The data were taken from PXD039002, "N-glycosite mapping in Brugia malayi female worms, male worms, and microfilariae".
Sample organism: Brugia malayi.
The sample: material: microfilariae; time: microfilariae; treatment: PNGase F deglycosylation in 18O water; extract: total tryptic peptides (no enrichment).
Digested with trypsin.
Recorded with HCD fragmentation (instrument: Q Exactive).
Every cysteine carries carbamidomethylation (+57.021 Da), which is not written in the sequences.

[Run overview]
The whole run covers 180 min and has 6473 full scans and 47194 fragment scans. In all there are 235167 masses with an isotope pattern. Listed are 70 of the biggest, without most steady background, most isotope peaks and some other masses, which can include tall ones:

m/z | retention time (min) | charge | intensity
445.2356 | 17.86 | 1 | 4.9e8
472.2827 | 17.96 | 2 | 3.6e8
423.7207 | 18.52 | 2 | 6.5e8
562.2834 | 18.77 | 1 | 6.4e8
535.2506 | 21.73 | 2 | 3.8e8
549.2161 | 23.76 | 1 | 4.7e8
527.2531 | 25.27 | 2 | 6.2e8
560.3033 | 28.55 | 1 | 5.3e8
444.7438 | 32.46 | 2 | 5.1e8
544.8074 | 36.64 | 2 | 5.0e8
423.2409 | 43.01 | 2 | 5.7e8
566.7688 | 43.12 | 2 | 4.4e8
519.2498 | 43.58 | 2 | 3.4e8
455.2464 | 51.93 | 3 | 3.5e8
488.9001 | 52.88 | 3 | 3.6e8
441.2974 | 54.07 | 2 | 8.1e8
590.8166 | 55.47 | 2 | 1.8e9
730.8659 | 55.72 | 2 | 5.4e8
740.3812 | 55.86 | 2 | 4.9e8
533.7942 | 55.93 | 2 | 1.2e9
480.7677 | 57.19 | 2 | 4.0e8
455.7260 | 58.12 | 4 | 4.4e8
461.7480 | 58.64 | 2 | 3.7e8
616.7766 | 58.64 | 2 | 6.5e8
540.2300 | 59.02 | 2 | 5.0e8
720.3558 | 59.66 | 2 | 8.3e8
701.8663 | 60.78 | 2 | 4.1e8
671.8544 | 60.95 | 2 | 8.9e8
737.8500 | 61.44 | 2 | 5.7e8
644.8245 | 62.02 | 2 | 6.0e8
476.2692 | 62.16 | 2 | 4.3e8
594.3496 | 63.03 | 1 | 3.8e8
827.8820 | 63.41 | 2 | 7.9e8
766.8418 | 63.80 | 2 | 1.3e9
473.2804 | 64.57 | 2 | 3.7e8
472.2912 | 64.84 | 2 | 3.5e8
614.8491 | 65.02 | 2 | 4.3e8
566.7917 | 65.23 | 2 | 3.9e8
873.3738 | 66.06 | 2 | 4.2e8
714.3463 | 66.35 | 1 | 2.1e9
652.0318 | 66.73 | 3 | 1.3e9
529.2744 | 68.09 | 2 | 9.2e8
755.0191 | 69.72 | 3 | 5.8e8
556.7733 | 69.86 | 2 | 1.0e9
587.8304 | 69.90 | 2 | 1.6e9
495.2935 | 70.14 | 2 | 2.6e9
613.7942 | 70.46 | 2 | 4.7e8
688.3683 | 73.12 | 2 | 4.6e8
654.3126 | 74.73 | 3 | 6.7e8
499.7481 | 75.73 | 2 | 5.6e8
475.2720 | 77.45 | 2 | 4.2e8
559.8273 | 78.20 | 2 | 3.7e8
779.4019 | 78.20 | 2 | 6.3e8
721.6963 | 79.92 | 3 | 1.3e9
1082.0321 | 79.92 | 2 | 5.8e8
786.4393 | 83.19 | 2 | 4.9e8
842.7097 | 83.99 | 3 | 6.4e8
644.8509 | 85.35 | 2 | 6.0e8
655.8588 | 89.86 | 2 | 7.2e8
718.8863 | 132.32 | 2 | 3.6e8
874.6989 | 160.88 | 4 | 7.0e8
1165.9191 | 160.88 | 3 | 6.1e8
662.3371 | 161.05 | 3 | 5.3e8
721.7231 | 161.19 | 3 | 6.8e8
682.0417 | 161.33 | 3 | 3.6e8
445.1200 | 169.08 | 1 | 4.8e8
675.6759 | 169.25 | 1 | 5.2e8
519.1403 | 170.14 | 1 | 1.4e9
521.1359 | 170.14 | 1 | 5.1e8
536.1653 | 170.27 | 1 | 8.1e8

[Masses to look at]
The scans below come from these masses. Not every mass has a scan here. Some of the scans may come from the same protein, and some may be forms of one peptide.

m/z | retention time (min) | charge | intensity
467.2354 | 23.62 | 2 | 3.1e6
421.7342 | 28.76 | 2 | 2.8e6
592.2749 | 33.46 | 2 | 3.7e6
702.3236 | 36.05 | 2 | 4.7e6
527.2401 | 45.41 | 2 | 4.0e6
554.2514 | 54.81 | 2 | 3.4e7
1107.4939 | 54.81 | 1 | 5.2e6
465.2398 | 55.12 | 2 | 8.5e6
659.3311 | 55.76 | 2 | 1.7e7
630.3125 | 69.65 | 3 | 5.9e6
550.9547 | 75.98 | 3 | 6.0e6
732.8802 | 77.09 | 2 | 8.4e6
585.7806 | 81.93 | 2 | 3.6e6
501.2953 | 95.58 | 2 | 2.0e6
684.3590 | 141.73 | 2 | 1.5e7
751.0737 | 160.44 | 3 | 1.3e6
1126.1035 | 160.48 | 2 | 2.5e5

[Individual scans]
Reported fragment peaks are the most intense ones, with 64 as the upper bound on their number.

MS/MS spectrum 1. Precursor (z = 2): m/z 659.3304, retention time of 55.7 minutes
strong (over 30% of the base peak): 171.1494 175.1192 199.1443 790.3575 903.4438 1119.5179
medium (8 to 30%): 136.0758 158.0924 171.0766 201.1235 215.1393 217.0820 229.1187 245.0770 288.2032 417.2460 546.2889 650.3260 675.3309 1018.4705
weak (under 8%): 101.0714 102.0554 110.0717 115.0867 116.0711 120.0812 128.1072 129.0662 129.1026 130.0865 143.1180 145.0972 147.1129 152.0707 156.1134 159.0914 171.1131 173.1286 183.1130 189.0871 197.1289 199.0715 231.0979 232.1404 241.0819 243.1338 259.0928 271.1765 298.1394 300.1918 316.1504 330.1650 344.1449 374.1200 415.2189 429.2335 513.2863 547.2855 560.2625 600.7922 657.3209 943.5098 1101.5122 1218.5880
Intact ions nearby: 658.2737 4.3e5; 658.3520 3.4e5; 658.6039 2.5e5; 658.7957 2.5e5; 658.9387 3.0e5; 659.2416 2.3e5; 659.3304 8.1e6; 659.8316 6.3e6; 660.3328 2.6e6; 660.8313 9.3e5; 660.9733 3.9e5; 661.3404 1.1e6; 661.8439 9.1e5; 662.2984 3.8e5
Fragment annotation: 175.1192 [y1]; 288.2032 [y2]; 417.2460 [y3]; 546.2889 [y4]; 675.3309 [y5]; 790.3575 [y6]; 903.4438 [y7]; 1018.4705 [y8]; 1119.5179 [y9]; 560.2625 [y9(2+)]; 1218.5880 [y10]; 199.1443 [b2]; 300.1918 [b3]; 415.2189 [b4]; 158.0924 [y1-17]; 271.1765 [y2-17]; 657.3209 [y5-18]; 1101.5122 [y9-18]; 600.7922 [y10-18(2+)]; 171.1494 [a2]; 650.3260 [prec-18(2+)]; 173.1286 [internal VT-28]; 183.1130 [internal VT-18]; 189.0871 [internal TD-28]; 199.0715 [internal TD-18]; 201.1235 [internal VT]; 215.1393 [internal EI-28]; 217.0820 [internal TD]; 229.1187 [internal DL]; 231.0979 [internal EE-28]; 241.0819 [internal EE-18]; 243.1338 [internal EI]; 245.0770 [internal DE]; 259.0928 [internal EE]; 298.1394 [internal VTD-18]; 316.1504 [internal VTD]; 330.1650 [internal TDL]; 344.1449 [internal DLD]; 374.1200 [internal DEE]; 429.2335 [internal VTDL]; 102.0554 [E immonium]
Ranking:
1. VVTDLDEEEIR (prob. 0.99)

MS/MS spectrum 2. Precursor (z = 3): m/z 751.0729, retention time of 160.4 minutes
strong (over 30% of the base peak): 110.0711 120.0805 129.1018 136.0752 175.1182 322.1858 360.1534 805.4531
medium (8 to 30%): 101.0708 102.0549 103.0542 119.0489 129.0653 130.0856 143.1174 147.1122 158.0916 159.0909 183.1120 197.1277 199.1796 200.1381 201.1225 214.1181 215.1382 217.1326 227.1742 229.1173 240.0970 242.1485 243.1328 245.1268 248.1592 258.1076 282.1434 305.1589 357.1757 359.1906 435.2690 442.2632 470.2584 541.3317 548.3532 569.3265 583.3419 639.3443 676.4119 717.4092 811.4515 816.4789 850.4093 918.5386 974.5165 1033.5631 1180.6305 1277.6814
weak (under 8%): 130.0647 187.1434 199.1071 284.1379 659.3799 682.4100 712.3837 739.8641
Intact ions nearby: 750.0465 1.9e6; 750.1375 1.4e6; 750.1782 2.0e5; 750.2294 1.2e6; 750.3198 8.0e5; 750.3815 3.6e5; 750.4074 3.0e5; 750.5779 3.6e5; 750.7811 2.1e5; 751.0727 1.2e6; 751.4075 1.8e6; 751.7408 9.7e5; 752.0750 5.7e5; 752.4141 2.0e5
Fragment annotation: 175.1182 [y1]; 322.1858 [y2]; 435.2690 [y3]; 548.3532 [y4]; 676.4119 [y5]; 805.4531 [y6]; 918.5386 [y7]; 1033.5631 [y8]; 1180.6305 [y9]; 1277.6814 [y10]; 639.3443 [y10(2+)]; 197.1277 [b2]; 569.3265 [b6]; 682.4100 [b7]; 811.4515 [b8]; 974.5165 [b9]; 158.0916 [y1-17]; 305.1589 [y2-17]; 659.3799 [y5-17]; 541.3317 [a6]; 199.1071 [internal PT]; 199.1796 [internal II-28]; 201.1225 [internal DL-28]; 215.1382 [internal IE-28]; 217.1326 [internal PF-28]; 227.1742 [internal II]; 229.1173 [internal DL]; 240.0970 [internal EQ-18]; 242.1485 [internal QI]; 243.1328 [internal IE]; 245.1268 [internal PF]; 258.1076 [internal EQ]; 357.1757 [internal PTTG]; 360.1534 [internal PFD]; 470.2584 [internal PTTGI]; 583.3419 [internal PTTGII]; 101.0708 [Q immonium]; 102.0549 [E immonium]; 120.0805 [F immonium]; 136.0752 [Y immonium]
Ranking:
1. VPTTGIIEYPFDLEQIIFR (prob. 0.99)

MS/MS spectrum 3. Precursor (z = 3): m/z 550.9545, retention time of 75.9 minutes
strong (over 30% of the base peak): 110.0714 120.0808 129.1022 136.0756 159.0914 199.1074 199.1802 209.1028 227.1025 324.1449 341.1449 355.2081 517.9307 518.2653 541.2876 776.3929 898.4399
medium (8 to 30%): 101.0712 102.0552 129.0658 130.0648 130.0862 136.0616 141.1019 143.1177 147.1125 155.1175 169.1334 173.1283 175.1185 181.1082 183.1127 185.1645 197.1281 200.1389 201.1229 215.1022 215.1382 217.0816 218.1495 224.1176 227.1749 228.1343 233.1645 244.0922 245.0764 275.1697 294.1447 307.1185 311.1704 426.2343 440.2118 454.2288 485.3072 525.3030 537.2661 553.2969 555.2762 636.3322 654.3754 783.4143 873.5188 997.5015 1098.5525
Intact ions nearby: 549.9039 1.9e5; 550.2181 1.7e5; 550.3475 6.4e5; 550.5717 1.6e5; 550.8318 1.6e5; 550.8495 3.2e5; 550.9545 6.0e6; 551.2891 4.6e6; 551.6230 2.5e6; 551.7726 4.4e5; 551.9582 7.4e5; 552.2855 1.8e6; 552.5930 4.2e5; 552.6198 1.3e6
Fragment annotation: 147.1125 [y1]; 218.1495 [y2]; 355.2081 [y3]; 541.2876 [y4]; 654.3754 [y5]; 783.4143 [y6]; 898.4399 [y7]; 1098.5525 [y9]; 776.3929 [y13(2+)]; 517.9307 [y13(3+)]; 197.1281 [b2]; 440.2118 [b4]; 553.2969 [b5]; 129.1022 [y1-18]; 130.0862 [y1-17]; 200.1389 [y2-18]; 201.1229 [y2-17]; 636.3322 [b6-18]; 169.1334 [a2]; 525.3030 [a5]; 341.1449 [internal PEN]; 454.2288 [internal PENL]; 555.2762 [internal PENLT]; 102.0552 [E immonium]; 110.0714 [H immonium]; 159.0914 [W immonium]; 518.2653 [y13(3+) 13C]
Ranking:
1. VPENLTVDELWHAK (prob. 0.99)

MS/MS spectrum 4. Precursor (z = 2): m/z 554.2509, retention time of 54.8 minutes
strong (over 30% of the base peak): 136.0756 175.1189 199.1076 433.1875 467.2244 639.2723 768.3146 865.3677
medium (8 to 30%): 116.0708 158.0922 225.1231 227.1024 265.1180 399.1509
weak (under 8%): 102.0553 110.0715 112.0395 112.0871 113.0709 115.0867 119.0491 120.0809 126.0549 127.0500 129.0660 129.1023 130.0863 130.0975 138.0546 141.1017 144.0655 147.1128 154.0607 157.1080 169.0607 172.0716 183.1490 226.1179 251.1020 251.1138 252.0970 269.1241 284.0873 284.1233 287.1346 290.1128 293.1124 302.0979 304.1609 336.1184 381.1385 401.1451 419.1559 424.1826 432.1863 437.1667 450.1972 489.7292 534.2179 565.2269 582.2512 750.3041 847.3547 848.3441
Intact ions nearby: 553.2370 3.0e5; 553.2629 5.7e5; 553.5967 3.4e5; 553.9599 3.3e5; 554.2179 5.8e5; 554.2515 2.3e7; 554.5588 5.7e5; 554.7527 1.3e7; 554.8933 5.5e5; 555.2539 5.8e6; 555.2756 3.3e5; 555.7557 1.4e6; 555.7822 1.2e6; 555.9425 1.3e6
Fragment annotation: 175.1189 [y1]; 304.1609 [y2]; 467.2244 [y3]; 582.2512 [y4]; 639.2723 [y5]; 768.3146 [y6]; 865.3677 [y7]; 433.1875 [y7(2+)]; 489.7292 [y8(2+)]; 157.1080 [y1-18]; 158.0922 [y1-17]; 287.1346 [y2-17]; 450.1972 [y3-17]; 565.2269 [y4-17]; 750.3041 [y6-18]; 847.3547 [y7-18]; 848.3441 [y7-17]; 424.1826 [y7-18(2+)]; 225.1231 [b2-18]; 102.0553 [a1]; 199.1076 [internal PE-28]; 227.1024 [internal PE]; 265.1180 [internal YE-28]; 284.0873 [internal EGD-18]; 284.1233 [internal PEG]; 293.1124 [internal YE]; 302.0979 [internal EGD]; 336.1184 [internal GDY]; 399.1509 [internal PEGD]; 112.0871 [R-17 immonium]; 136.0756 [Y immonium]
Ranking:
1. (+42.01)-SIPEGDYER (prob. 0.99)

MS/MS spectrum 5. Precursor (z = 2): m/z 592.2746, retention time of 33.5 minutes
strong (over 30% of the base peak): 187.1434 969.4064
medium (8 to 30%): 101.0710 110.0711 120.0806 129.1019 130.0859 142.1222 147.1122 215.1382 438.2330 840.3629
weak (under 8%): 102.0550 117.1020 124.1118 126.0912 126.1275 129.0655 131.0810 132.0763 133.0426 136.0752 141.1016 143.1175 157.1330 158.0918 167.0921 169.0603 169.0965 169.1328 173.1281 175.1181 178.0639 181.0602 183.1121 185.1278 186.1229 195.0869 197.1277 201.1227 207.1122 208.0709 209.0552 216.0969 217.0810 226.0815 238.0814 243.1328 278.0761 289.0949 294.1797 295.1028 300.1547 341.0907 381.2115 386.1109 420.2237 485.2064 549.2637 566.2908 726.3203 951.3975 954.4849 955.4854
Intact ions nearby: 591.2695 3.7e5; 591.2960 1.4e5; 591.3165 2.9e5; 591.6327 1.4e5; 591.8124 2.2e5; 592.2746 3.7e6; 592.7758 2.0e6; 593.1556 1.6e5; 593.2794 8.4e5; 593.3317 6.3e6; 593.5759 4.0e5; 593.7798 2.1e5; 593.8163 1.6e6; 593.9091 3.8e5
Fragment annotation: 147.1122 [y1]; 294.1797 [y2]; 381.2115 [y3]; 438.2330 [y4]; 566.2908 [y5]; 726.3203 [y6]; 840.3629 [y7]; 969.4064 [y8]; 485.2064 [y8(2+)]; 215.1382 [b2]; 129.1019 [y1-18]; 130.0859 [y1-17]; 420.2237 [y4-18]; 549.2637 [y5-17]; 951.3975 [y8-18]; 197.1277 [b2-18]; 187.1434 [a2]; 243.1328 [internal IE]; 289.0949 [internal CQ]; 101.0710 [Q immonium]; 102.0550 [E immonium]; 120.0806 [F immonium]; 133.0426 [C(cam) immonium]
Ranking:
1. TIENCQGSFK (prob. 0.99)

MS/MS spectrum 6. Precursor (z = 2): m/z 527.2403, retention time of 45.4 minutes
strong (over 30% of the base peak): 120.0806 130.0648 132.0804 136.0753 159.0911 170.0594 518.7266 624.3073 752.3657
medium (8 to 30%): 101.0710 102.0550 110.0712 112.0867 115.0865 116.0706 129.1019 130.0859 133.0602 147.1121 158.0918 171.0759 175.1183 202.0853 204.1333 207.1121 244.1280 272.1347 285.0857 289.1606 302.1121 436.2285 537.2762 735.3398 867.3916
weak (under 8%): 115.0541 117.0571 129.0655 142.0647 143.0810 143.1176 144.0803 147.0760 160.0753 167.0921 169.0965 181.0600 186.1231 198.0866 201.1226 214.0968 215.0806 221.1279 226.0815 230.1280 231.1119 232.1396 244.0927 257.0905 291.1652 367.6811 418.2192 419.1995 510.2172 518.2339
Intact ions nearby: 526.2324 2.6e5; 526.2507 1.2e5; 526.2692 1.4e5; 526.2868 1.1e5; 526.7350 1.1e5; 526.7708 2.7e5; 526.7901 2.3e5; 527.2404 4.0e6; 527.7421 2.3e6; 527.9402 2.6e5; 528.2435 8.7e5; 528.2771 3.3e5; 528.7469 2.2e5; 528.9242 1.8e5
Fragment annotation: 175.1183 [y1]; 232.1396 [y2]; 289.1606 [y3]; 436.2285 [y4]; 537.2762 [y5]; 624.3073 [y6]; 752.3657 [y7]; 867.3916 [y8]; 302.1121 [b2]; 158.0918 [y1-17]; 272.1347 [y3-17]; 418.2192 [y4-18]; 419.1995 [y4-17]; 735.3398 [y7-17]; 367.6811 [y7-18(2+)]; 518.2339 [prec-18(2+)]; 518.7266 [prec-17(2+)]; 244.0927 [internal DQ]; 101.0710 [Q immonium]; 112.0867 [R-17 immonium]; 120.0806 [F immonium]; 159.0911 [W immonium]
Ranking:
1. WDQSTFGGR (prob. 0.99)

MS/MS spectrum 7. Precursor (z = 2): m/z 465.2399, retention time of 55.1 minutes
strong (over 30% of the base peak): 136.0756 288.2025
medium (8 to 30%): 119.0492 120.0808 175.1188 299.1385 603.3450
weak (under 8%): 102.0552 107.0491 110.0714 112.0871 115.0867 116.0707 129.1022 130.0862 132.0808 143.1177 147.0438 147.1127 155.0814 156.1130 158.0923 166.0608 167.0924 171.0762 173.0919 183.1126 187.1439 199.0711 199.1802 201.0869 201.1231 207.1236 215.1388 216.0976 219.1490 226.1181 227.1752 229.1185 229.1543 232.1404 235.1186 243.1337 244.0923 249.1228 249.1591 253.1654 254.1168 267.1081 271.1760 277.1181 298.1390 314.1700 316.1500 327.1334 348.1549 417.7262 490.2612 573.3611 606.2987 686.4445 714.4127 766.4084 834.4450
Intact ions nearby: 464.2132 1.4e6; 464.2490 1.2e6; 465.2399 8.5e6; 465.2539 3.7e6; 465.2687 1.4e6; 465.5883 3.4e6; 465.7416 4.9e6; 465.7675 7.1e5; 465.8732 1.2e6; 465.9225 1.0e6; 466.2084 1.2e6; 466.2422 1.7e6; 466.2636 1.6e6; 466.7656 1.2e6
Fragment annotation: 175.1188 [y1]; 288.2025 [y2]; 490.2612 [y4]; 603.3450 [y5]; 766.4084 [y6]; 327.1334 [b2]; 158.0923 [y1-17]; 271.1760 [y2-17]; 299.1385 [a2]; 183.1126 [internal LS-18]; 201.1231 [internal LS]; 229.1185 [internal DL]; 298.1390 [internal LSD-18]; 316.1500 [internal LSD]; 112.0871 [R-17 immonium]; 136.0756 [Y immonium]
Ranking:
1. YYLSDLR (prob. 0.98)

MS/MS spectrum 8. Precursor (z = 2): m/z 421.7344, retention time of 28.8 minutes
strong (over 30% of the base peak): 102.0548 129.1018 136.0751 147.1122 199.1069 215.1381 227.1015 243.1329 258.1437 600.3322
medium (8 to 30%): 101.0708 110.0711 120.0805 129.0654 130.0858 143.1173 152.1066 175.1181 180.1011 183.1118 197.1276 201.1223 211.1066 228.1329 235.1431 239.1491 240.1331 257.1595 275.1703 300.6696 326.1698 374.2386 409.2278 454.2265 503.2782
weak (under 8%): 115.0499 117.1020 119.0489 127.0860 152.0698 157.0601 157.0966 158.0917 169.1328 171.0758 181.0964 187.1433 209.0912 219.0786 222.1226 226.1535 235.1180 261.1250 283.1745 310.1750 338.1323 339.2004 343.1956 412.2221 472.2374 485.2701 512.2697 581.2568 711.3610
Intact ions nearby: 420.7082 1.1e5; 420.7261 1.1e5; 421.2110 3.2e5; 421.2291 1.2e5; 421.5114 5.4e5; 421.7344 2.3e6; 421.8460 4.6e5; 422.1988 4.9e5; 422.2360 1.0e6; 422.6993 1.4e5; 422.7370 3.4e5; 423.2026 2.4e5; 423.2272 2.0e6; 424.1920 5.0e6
Fragment annotation: 147.1122 [y1]; 275.1703 [y2]; 374.2386 [y3]; 503.2782 [y4]; 600.3322 [y5]; 300.6696 [y5(2+)]; 243.1329 [b2]; 129.1018 [y1-18]; 130.0858 [y1-17]; 257.1595 [y2-18]; 258.1437 [y2-17]; 485.2701 [y4-18]; 711.3610 [y6-18]; 215.1381 [a2]; 326.1698 [internal PEV]; 454.2265 [internal PEVQ]; 101.0708 [Q immonium]; 102.0548 [E immonium]
Ranking:
1. LEPEVQK (prob. 0.98)

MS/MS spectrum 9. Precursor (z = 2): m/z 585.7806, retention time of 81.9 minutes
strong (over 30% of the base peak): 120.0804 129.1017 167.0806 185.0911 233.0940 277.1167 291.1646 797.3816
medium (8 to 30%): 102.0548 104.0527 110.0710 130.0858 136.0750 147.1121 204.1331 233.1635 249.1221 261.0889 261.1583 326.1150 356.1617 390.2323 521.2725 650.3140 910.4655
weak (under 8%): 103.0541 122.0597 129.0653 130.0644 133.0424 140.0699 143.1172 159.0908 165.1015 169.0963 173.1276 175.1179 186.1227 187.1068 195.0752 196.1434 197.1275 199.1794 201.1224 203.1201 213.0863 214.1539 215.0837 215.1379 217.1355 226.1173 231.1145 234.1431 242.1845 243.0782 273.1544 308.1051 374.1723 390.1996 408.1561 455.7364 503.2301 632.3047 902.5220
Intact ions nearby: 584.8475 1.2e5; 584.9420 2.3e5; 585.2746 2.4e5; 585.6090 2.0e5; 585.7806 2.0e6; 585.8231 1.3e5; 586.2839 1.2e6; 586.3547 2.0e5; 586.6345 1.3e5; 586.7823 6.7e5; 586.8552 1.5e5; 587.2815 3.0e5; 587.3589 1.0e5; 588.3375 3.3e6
Fragment annotation: 147.1121 [y1]; 204.1331 [y2]; 291.1646 [y3]; 390.2323 [y4]; 521.2725 [y5]; 650.3140 [y6]; 797.3816 [y7]; 910.4655 [y8]; 455.7364 [y8(2+)]; 261.0889 [b2]; 374.1723 [b3]; 129.1017 [y1-18]; 130.0858 [y1-17]; 186.1227 [y2-18]; 187.1068 [y2-17]; 273.1544 [y3-18]; 632.3047 [y6-18]; 243.0782 [b2-18]; 356.1617 [b3-18]; 503.2301 [b4-18]; 102.0548 [a1]; 233.0940 [a2]; 203.1201 [internal MV-28]; 231.1145 [internal MV]; 233.1635 [internal LF-28]; 249.1221 [internal FE-28]; 261.1583 [internal LF]; 277.1167 [internal FE]; 390.1996 [internal LFE]; 408.1561 [internal FEM]; 104.0527 [M immonium]; 120.0804 [F immonium]
Ranking:
1. EMLFEMVSGK (prob. 0.99)

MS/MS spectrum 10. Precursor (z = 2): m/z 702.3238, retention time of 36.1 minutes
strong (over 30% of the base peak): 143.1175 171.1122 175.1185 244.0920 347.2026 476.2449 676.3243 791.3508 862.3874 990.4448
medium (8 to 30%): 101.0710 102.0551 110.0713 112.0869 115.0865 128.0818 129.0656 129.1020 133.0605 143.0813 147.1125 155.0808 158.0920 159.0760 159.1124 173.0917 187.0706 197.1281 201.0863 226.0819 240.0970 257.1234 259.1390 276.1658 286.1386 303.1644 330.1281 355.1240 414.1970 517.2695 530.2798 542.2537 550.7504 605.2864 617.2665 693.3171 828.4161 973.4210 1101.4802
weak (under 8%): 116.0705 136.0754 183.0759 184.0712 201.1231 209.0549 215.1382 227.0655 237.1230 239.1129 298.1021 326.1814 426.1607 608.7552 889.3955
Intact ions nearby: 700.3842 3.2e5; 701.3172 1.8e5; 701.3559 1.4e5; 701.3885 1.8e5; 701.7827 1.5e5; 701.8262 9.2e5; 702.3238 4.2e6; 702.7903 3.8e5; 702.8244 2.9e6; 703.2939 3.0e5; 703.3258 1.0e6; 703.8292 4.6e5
Fragment annotation: 175.1185 [y1]; 276.1658 [y2]; 347.2026 [y3]; 476.2449 [y4]; 605.2864 [y5]; 676.3243 [y6]; 791.3508 [y7]; 862.3874 [y8]; 990.4448 [y9]; 617.2665 [y11(2+)]; 171.1122 [b2]; 286.1386 [b3]; 414.1970 [b4]; 542.2537 [b5]; 158.0920 [y1-17]; 259.1390 [y2-17]; 973.4210 [y9-17]; 1101.4802 [y10-17]; 550.7504 [y10-18(2+)]; 608.7552 [y11-17(2+)]; 143.1175 [a2]; 693.3171 [prec-18(2+)]; 155.0808 [internal AT-18]; 159.0760 [internal AD-28]; 173.0917 [internal AT]; 183.0759 [internal AE-18]; 187.0706 [internal AD]; 201.0863 [internal AE]; 244.0920 [internal DQ]; 257.1234 [internal QQ]; 330.1281 [internal AEE]; 101.0710 [Q immonium]; 102.0551 [E immonium]; 112.0869 [R-17 immonium]
Ranking:
1. GLDQQADAEEATR (prob. 0.99)

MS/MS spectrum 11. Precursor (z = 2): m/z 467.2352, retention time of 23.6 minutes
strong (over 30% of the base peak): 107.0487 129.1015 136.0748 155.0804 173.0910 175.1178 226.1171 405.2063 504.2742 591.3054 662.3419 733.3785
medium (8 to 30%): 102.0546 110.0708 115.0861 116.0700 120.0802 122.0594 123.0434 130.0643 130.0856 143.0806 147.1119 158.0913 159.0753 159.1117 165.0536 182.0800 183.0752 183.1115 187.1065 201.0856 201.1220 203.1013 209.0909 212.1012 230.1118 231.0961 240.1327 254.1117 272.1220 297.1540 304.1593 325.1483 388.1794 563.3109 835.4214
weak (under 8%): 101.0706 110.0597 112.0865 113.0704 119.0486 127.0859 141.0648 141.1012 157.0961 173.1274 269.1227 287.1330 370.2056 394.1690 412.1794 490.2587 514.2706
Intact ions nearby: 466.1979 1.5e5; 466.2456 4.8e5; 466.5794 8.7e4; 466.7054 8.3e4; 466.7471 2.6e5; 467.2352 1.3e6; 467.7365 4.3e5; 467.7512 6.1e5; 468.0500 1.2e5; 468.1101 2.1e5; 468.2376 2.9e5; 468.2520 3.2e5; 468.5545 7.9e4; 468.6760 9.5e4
Fragment annotation: 175.1178 [y1]; 304.1593 [y2]; 405.2063 [y3]; 504.2742 [y4]; 591.3054 [y5]; 662.3419 [y6]; 733.3785 [y7]; 201.0856 [b2]; 272.1220 [b3]; 158.0913 [y1-17]; 287.1330 [y2-17]; 388.1794 [y3-17]; 183.0752 [b2-18]; 254.1117 [b3-18]; 325.1483 [b4-18]; 412.1794 [b5-18]; 102.0546 [a1]; 173.0910 [a2]; 115.0861 [internal AA-28]; 141.0648 [internal AS-18]; 143.0806 [internal AA]; 159.0753 [internal AS]; 159.1117 [internal SV-28]; 173.1274 [internal VT-28]; 183.1115 [internal VT-18]; 187.1065 [internal SV]; 201.1220 [internal VT]; 203.1013 [internal TE-28]; 212.1012 [internal AAS-18]; 230.1118 [internal AAS]; 231.0961 [internal TE]; 112.0865 [R-17 immonium]
Ranking:
1. EAAASVTER (prob. 0.99)

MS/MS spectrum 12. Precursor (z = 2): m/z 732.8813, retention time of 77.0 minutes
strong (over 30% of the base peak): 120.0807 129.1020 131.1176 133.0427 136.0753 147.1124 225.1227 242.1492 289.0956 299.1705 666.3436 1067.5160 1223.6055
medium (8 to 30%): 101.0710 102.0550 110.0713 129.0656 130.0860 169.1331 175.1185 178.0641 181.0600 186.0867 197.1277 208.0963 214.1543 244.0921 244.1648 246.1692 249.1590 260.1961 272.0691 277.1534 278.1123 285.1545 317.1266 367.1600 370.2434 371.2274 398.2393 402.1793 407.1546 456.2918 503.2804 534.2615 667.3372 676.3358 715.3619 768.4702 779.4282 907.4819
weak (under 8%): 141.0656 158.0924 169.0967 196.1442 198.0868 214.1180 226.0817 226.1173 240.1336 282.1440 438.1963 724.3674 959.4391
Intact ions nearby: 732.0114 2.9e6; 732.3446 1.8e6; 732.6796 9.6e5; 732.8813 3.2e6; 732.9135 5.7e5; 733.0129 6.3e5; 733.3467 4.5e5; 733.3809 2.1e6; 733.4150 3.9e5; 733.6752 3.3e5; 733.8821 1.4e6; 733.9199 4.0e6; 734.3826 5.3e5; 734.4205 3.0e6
Fragment annotation: 147.1124 [y1]; 260.1961 [y2]; 503.2804 [y4]; 666.3436 [y5]; 779.4282 [y6]; 907.4819 [y7]; 1067.5160 [y8]; 534.2615 [y8(2+)]; 1223.6055 [y10]; 676.3358 [y11(2+)]; 242.1492 [b2]; 299.1705 [b3]; 398.2393 [b4]; 129.1020 [y1-18]; 130.0860 [y1-17]; 371.2274 [y3-18]; 225.1227 [b2-17]; 282.1440 [b3-17]; 214.1543 [a2]; 370.2434 [a4]; 724.3674 [prec-17(2+)]; 158.0924 [internal QG-28]; 186.0867 [internal QG]; 226.0817 [internal NE-18]; 244.0921 [internal NE]; 249.1590 [internal IY-28]; 277.1534 [internal IY]; 278.1123 [internal YN]; 285.1545 [internal QGV]; 289.0956 [internal CQ]; 317.1266 [internal GVC]; 402.1793 [internal CQI]; 407.1546 [internal YNE]; 101.0710 [Q immonium]; 102.0550 [E immonium]; 133.0427 [C(cam) immonium]; 136.0753 [Y immonium]
Ranking:
1. LQGVCQIYNELK (prob. 0.99)

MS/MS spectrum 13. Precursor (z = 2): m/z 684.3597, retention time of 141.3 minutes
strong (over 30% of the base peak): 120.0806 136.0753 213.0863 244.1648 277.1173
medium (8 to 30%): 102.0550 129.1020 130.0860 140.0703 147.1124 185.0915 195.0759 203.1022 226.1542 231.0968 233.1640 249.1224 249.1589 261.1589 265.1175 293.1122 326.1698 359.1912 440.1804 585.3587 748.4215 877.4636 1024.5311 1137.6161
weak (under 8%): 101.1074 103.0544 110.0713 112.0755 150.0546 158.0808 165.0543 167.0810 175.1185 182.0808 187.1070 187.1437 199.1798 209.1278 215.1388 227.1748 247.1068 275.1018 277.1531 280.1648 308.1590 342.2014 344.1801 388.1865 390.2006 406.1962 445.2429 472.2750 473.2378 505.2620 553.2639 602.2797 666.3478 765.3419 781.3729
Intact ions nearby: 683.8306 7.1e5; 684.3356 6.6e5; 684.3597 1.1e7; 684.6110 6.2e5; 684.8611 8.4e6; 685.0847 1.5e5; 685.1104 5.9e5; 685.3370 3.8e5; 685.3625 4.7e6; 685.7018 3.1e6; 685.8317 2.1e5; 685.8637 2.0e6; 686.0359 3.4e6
Fragment annotation: 147.1124 [y1]; 244.1648 [y2]; 359.1912 [y3]; 472.2750 [y4]; 585.3587 [y5]; 748.4215 [y6]; 877.4636 [y7]; 1024.5311 [y8]; 1137.6161 [y9]; 231.0968 [b2]; 344.1801 [b3]; 129.1020 [y1-18]; 130.0860 [y1-17]; 226.1542 [y2-18]; 213.0863 [b2-18]; 326.1698 [b3-18]; 473.2378 [b4-18]; 602.2797 [b5-18]; 765.3419 [b6-18]; 102.0550 [a1]; 203.1022 [a2]; 187.1437 [internal TL-28]; 199.1798 [internal LL-28]; 215.1388 [internal TL]; 227.1748 [internal LL]; 233.1640 [internal LF-28]; 249.1224 [internal FE-28]; 249.1589 [internal YL-28]; 261.1589 [internal LF]; 265.1175 [internal EY-28]; 275.1018 [internal EY-18]; 277.1173 [internal FE]; 277.1531 [internal YL]; 293.1122 [internal EY]; 342.2014 [internal LLD]; 388.1865 [internal EYL-18]; 390.2006 [internal LFE]; 406.1962 [internal EYL]; 440.1804 [internal FEY]; 505.2620 [internal YLLD]; 553.2639 [internal LFEY]; 101.1074 [K immonium]; 120.0806 [F immonium]; 136.0753 [Y immonium]
Ranking:
1. ETLFEYLLDPK (prob. 0.99)

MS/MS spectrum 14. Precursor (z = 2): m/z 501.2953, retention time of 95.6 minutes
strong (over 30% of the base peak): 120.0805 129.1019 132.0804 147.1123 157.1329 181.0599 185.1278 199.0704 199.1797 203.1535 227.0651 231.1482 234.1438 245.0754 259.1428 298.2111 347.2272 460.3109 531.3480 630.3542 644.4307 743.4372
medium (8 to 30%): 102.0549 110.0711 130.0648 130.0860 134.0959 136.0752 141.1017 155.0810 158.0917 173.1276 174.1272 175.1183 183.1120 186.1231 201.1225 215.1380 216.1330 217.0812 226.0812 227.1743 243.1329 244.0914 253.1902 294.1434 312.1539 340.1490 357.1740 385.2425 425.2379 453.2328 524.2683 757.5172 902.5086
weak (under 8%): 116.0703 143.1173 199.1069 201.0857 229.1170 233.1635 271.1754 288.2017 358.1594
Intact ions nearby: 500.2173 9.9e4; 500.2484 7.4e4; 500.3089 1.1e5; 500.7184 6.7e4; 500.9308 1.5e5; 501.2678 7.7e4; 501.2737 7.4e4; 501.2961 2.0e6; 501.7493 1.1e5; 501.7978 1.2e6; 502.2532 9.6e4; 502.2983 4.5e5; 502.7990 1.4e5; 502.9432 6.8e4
Fragment annotation: 147.1123 [y1]; 234.1438 [y2]; 347.2272 [y3]; 460.3109 [y4]; 531.3480 [y5]; 644.4307 [y6]; 757.5172 [y7]; 245.0754 [b2]; 358.1594 [b3]; 129.1019 [y1-18]; 130.0860 [y1-17]; 216.1330 [y2-18]; 227.0651 [b2-18]; 340.1490 [b3-18]; 453.2328 [b4-18]; 524.2683 [b5-18]; 102.0549 [a1]; 217.0812 [a2]; 298.2111 [internal LLA]; 385.2425 [internal ALLS]
Ranking:
1. EDLLALLSK (prob. 0.99)

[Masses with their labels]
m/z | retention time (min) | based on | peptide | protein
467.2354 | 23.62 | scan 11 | EAAASVTER | Bm2039, isoform c (A0A1I9G512)
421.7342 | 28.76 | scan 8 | LEPEVQK | Bma-sfxn-1.5
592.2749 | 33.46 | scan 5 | TIENCQGSFK | bma-eif-2alpha
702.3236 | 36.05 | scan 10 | GLDQQADAEEATR | bma-eif-2alpha
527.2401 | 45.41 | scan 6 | WDQSTFGGR | Bma-sfxn-1.5
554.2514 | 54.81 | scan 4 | (+42.01)-SIPEGDYER | Bma-cyc-2.2
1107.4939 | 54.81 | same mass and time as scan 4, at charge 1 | (+42.01)-SIPEGDYER | Bma-cyc-2.2
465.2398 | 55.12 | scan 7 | YYLSDLR | bma-egl-30
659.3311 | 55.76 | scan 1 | VVTDLDEEEIR | bma-eif-2alpha
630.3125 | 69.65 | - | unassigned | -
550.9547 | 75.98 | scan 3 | VPENLTVDELWHAK | Bma-sfxn-1.5
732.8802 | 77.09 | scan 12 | LQGVCQIYNELK | Bm2039, isoform c (A0A1I9G512)
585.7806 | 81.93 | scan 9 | EMLFEMVSGK | Bm2039, isoform c (A0A1I9G512)
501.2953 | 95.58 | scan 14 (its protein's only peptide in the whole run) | EDLLALLSK | Bm2317, isoform a (A0A0K0J5E7) (rests on one peptide)
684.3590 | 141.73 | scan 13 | ETLFEYLLDPK | Bma-cyc-2.2
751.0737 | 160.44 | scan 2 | VPTTGIIEYPFDLEQIIFR | bma-egl-30
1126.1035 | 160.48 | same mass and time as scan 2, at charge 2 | VPTTGIIEYPFDLEQIIFR | bma-egl-30

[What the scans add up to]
- Scans 1, 5 and 10: 3 peptides of Eukaryotic translation initiation factor 2 subunit 1 (bma-eif-2alpha, A0A0H5S325). These scans cover residues 259-268, 275-285 and 314-326 of its 339 residues.
- Scans 2 and 7: 2 peptides of Guanine nucleotide-binding protein subunit alpha (bma-egl-30, A0A0J9Y4U4). These scans cover residues 162-168 and 187-205 of its 362 residues.
- Scans 3, 6 and 8: 3 peptides of Sidoreflexin (Bma-sfxn-1.5, A0A0H5S7M5). These scans cover residues 30-38, 74-87 and 312-318 of its 336 residues.
- Scans 4 and 13: 2 peptides of BMA-CYC-2.2 (Bma-cyc-2.2, A0A0K0J057). These scans cover residues 2-10 and 66-76 of its 108 residues.
- Scans 9, 11 and 12: 3 peptides of Bm2039, isoform c (Bm2039, A0A1I9G512). These scans cover residues 24-32, 171-182 and 268-277 of its 454 residues.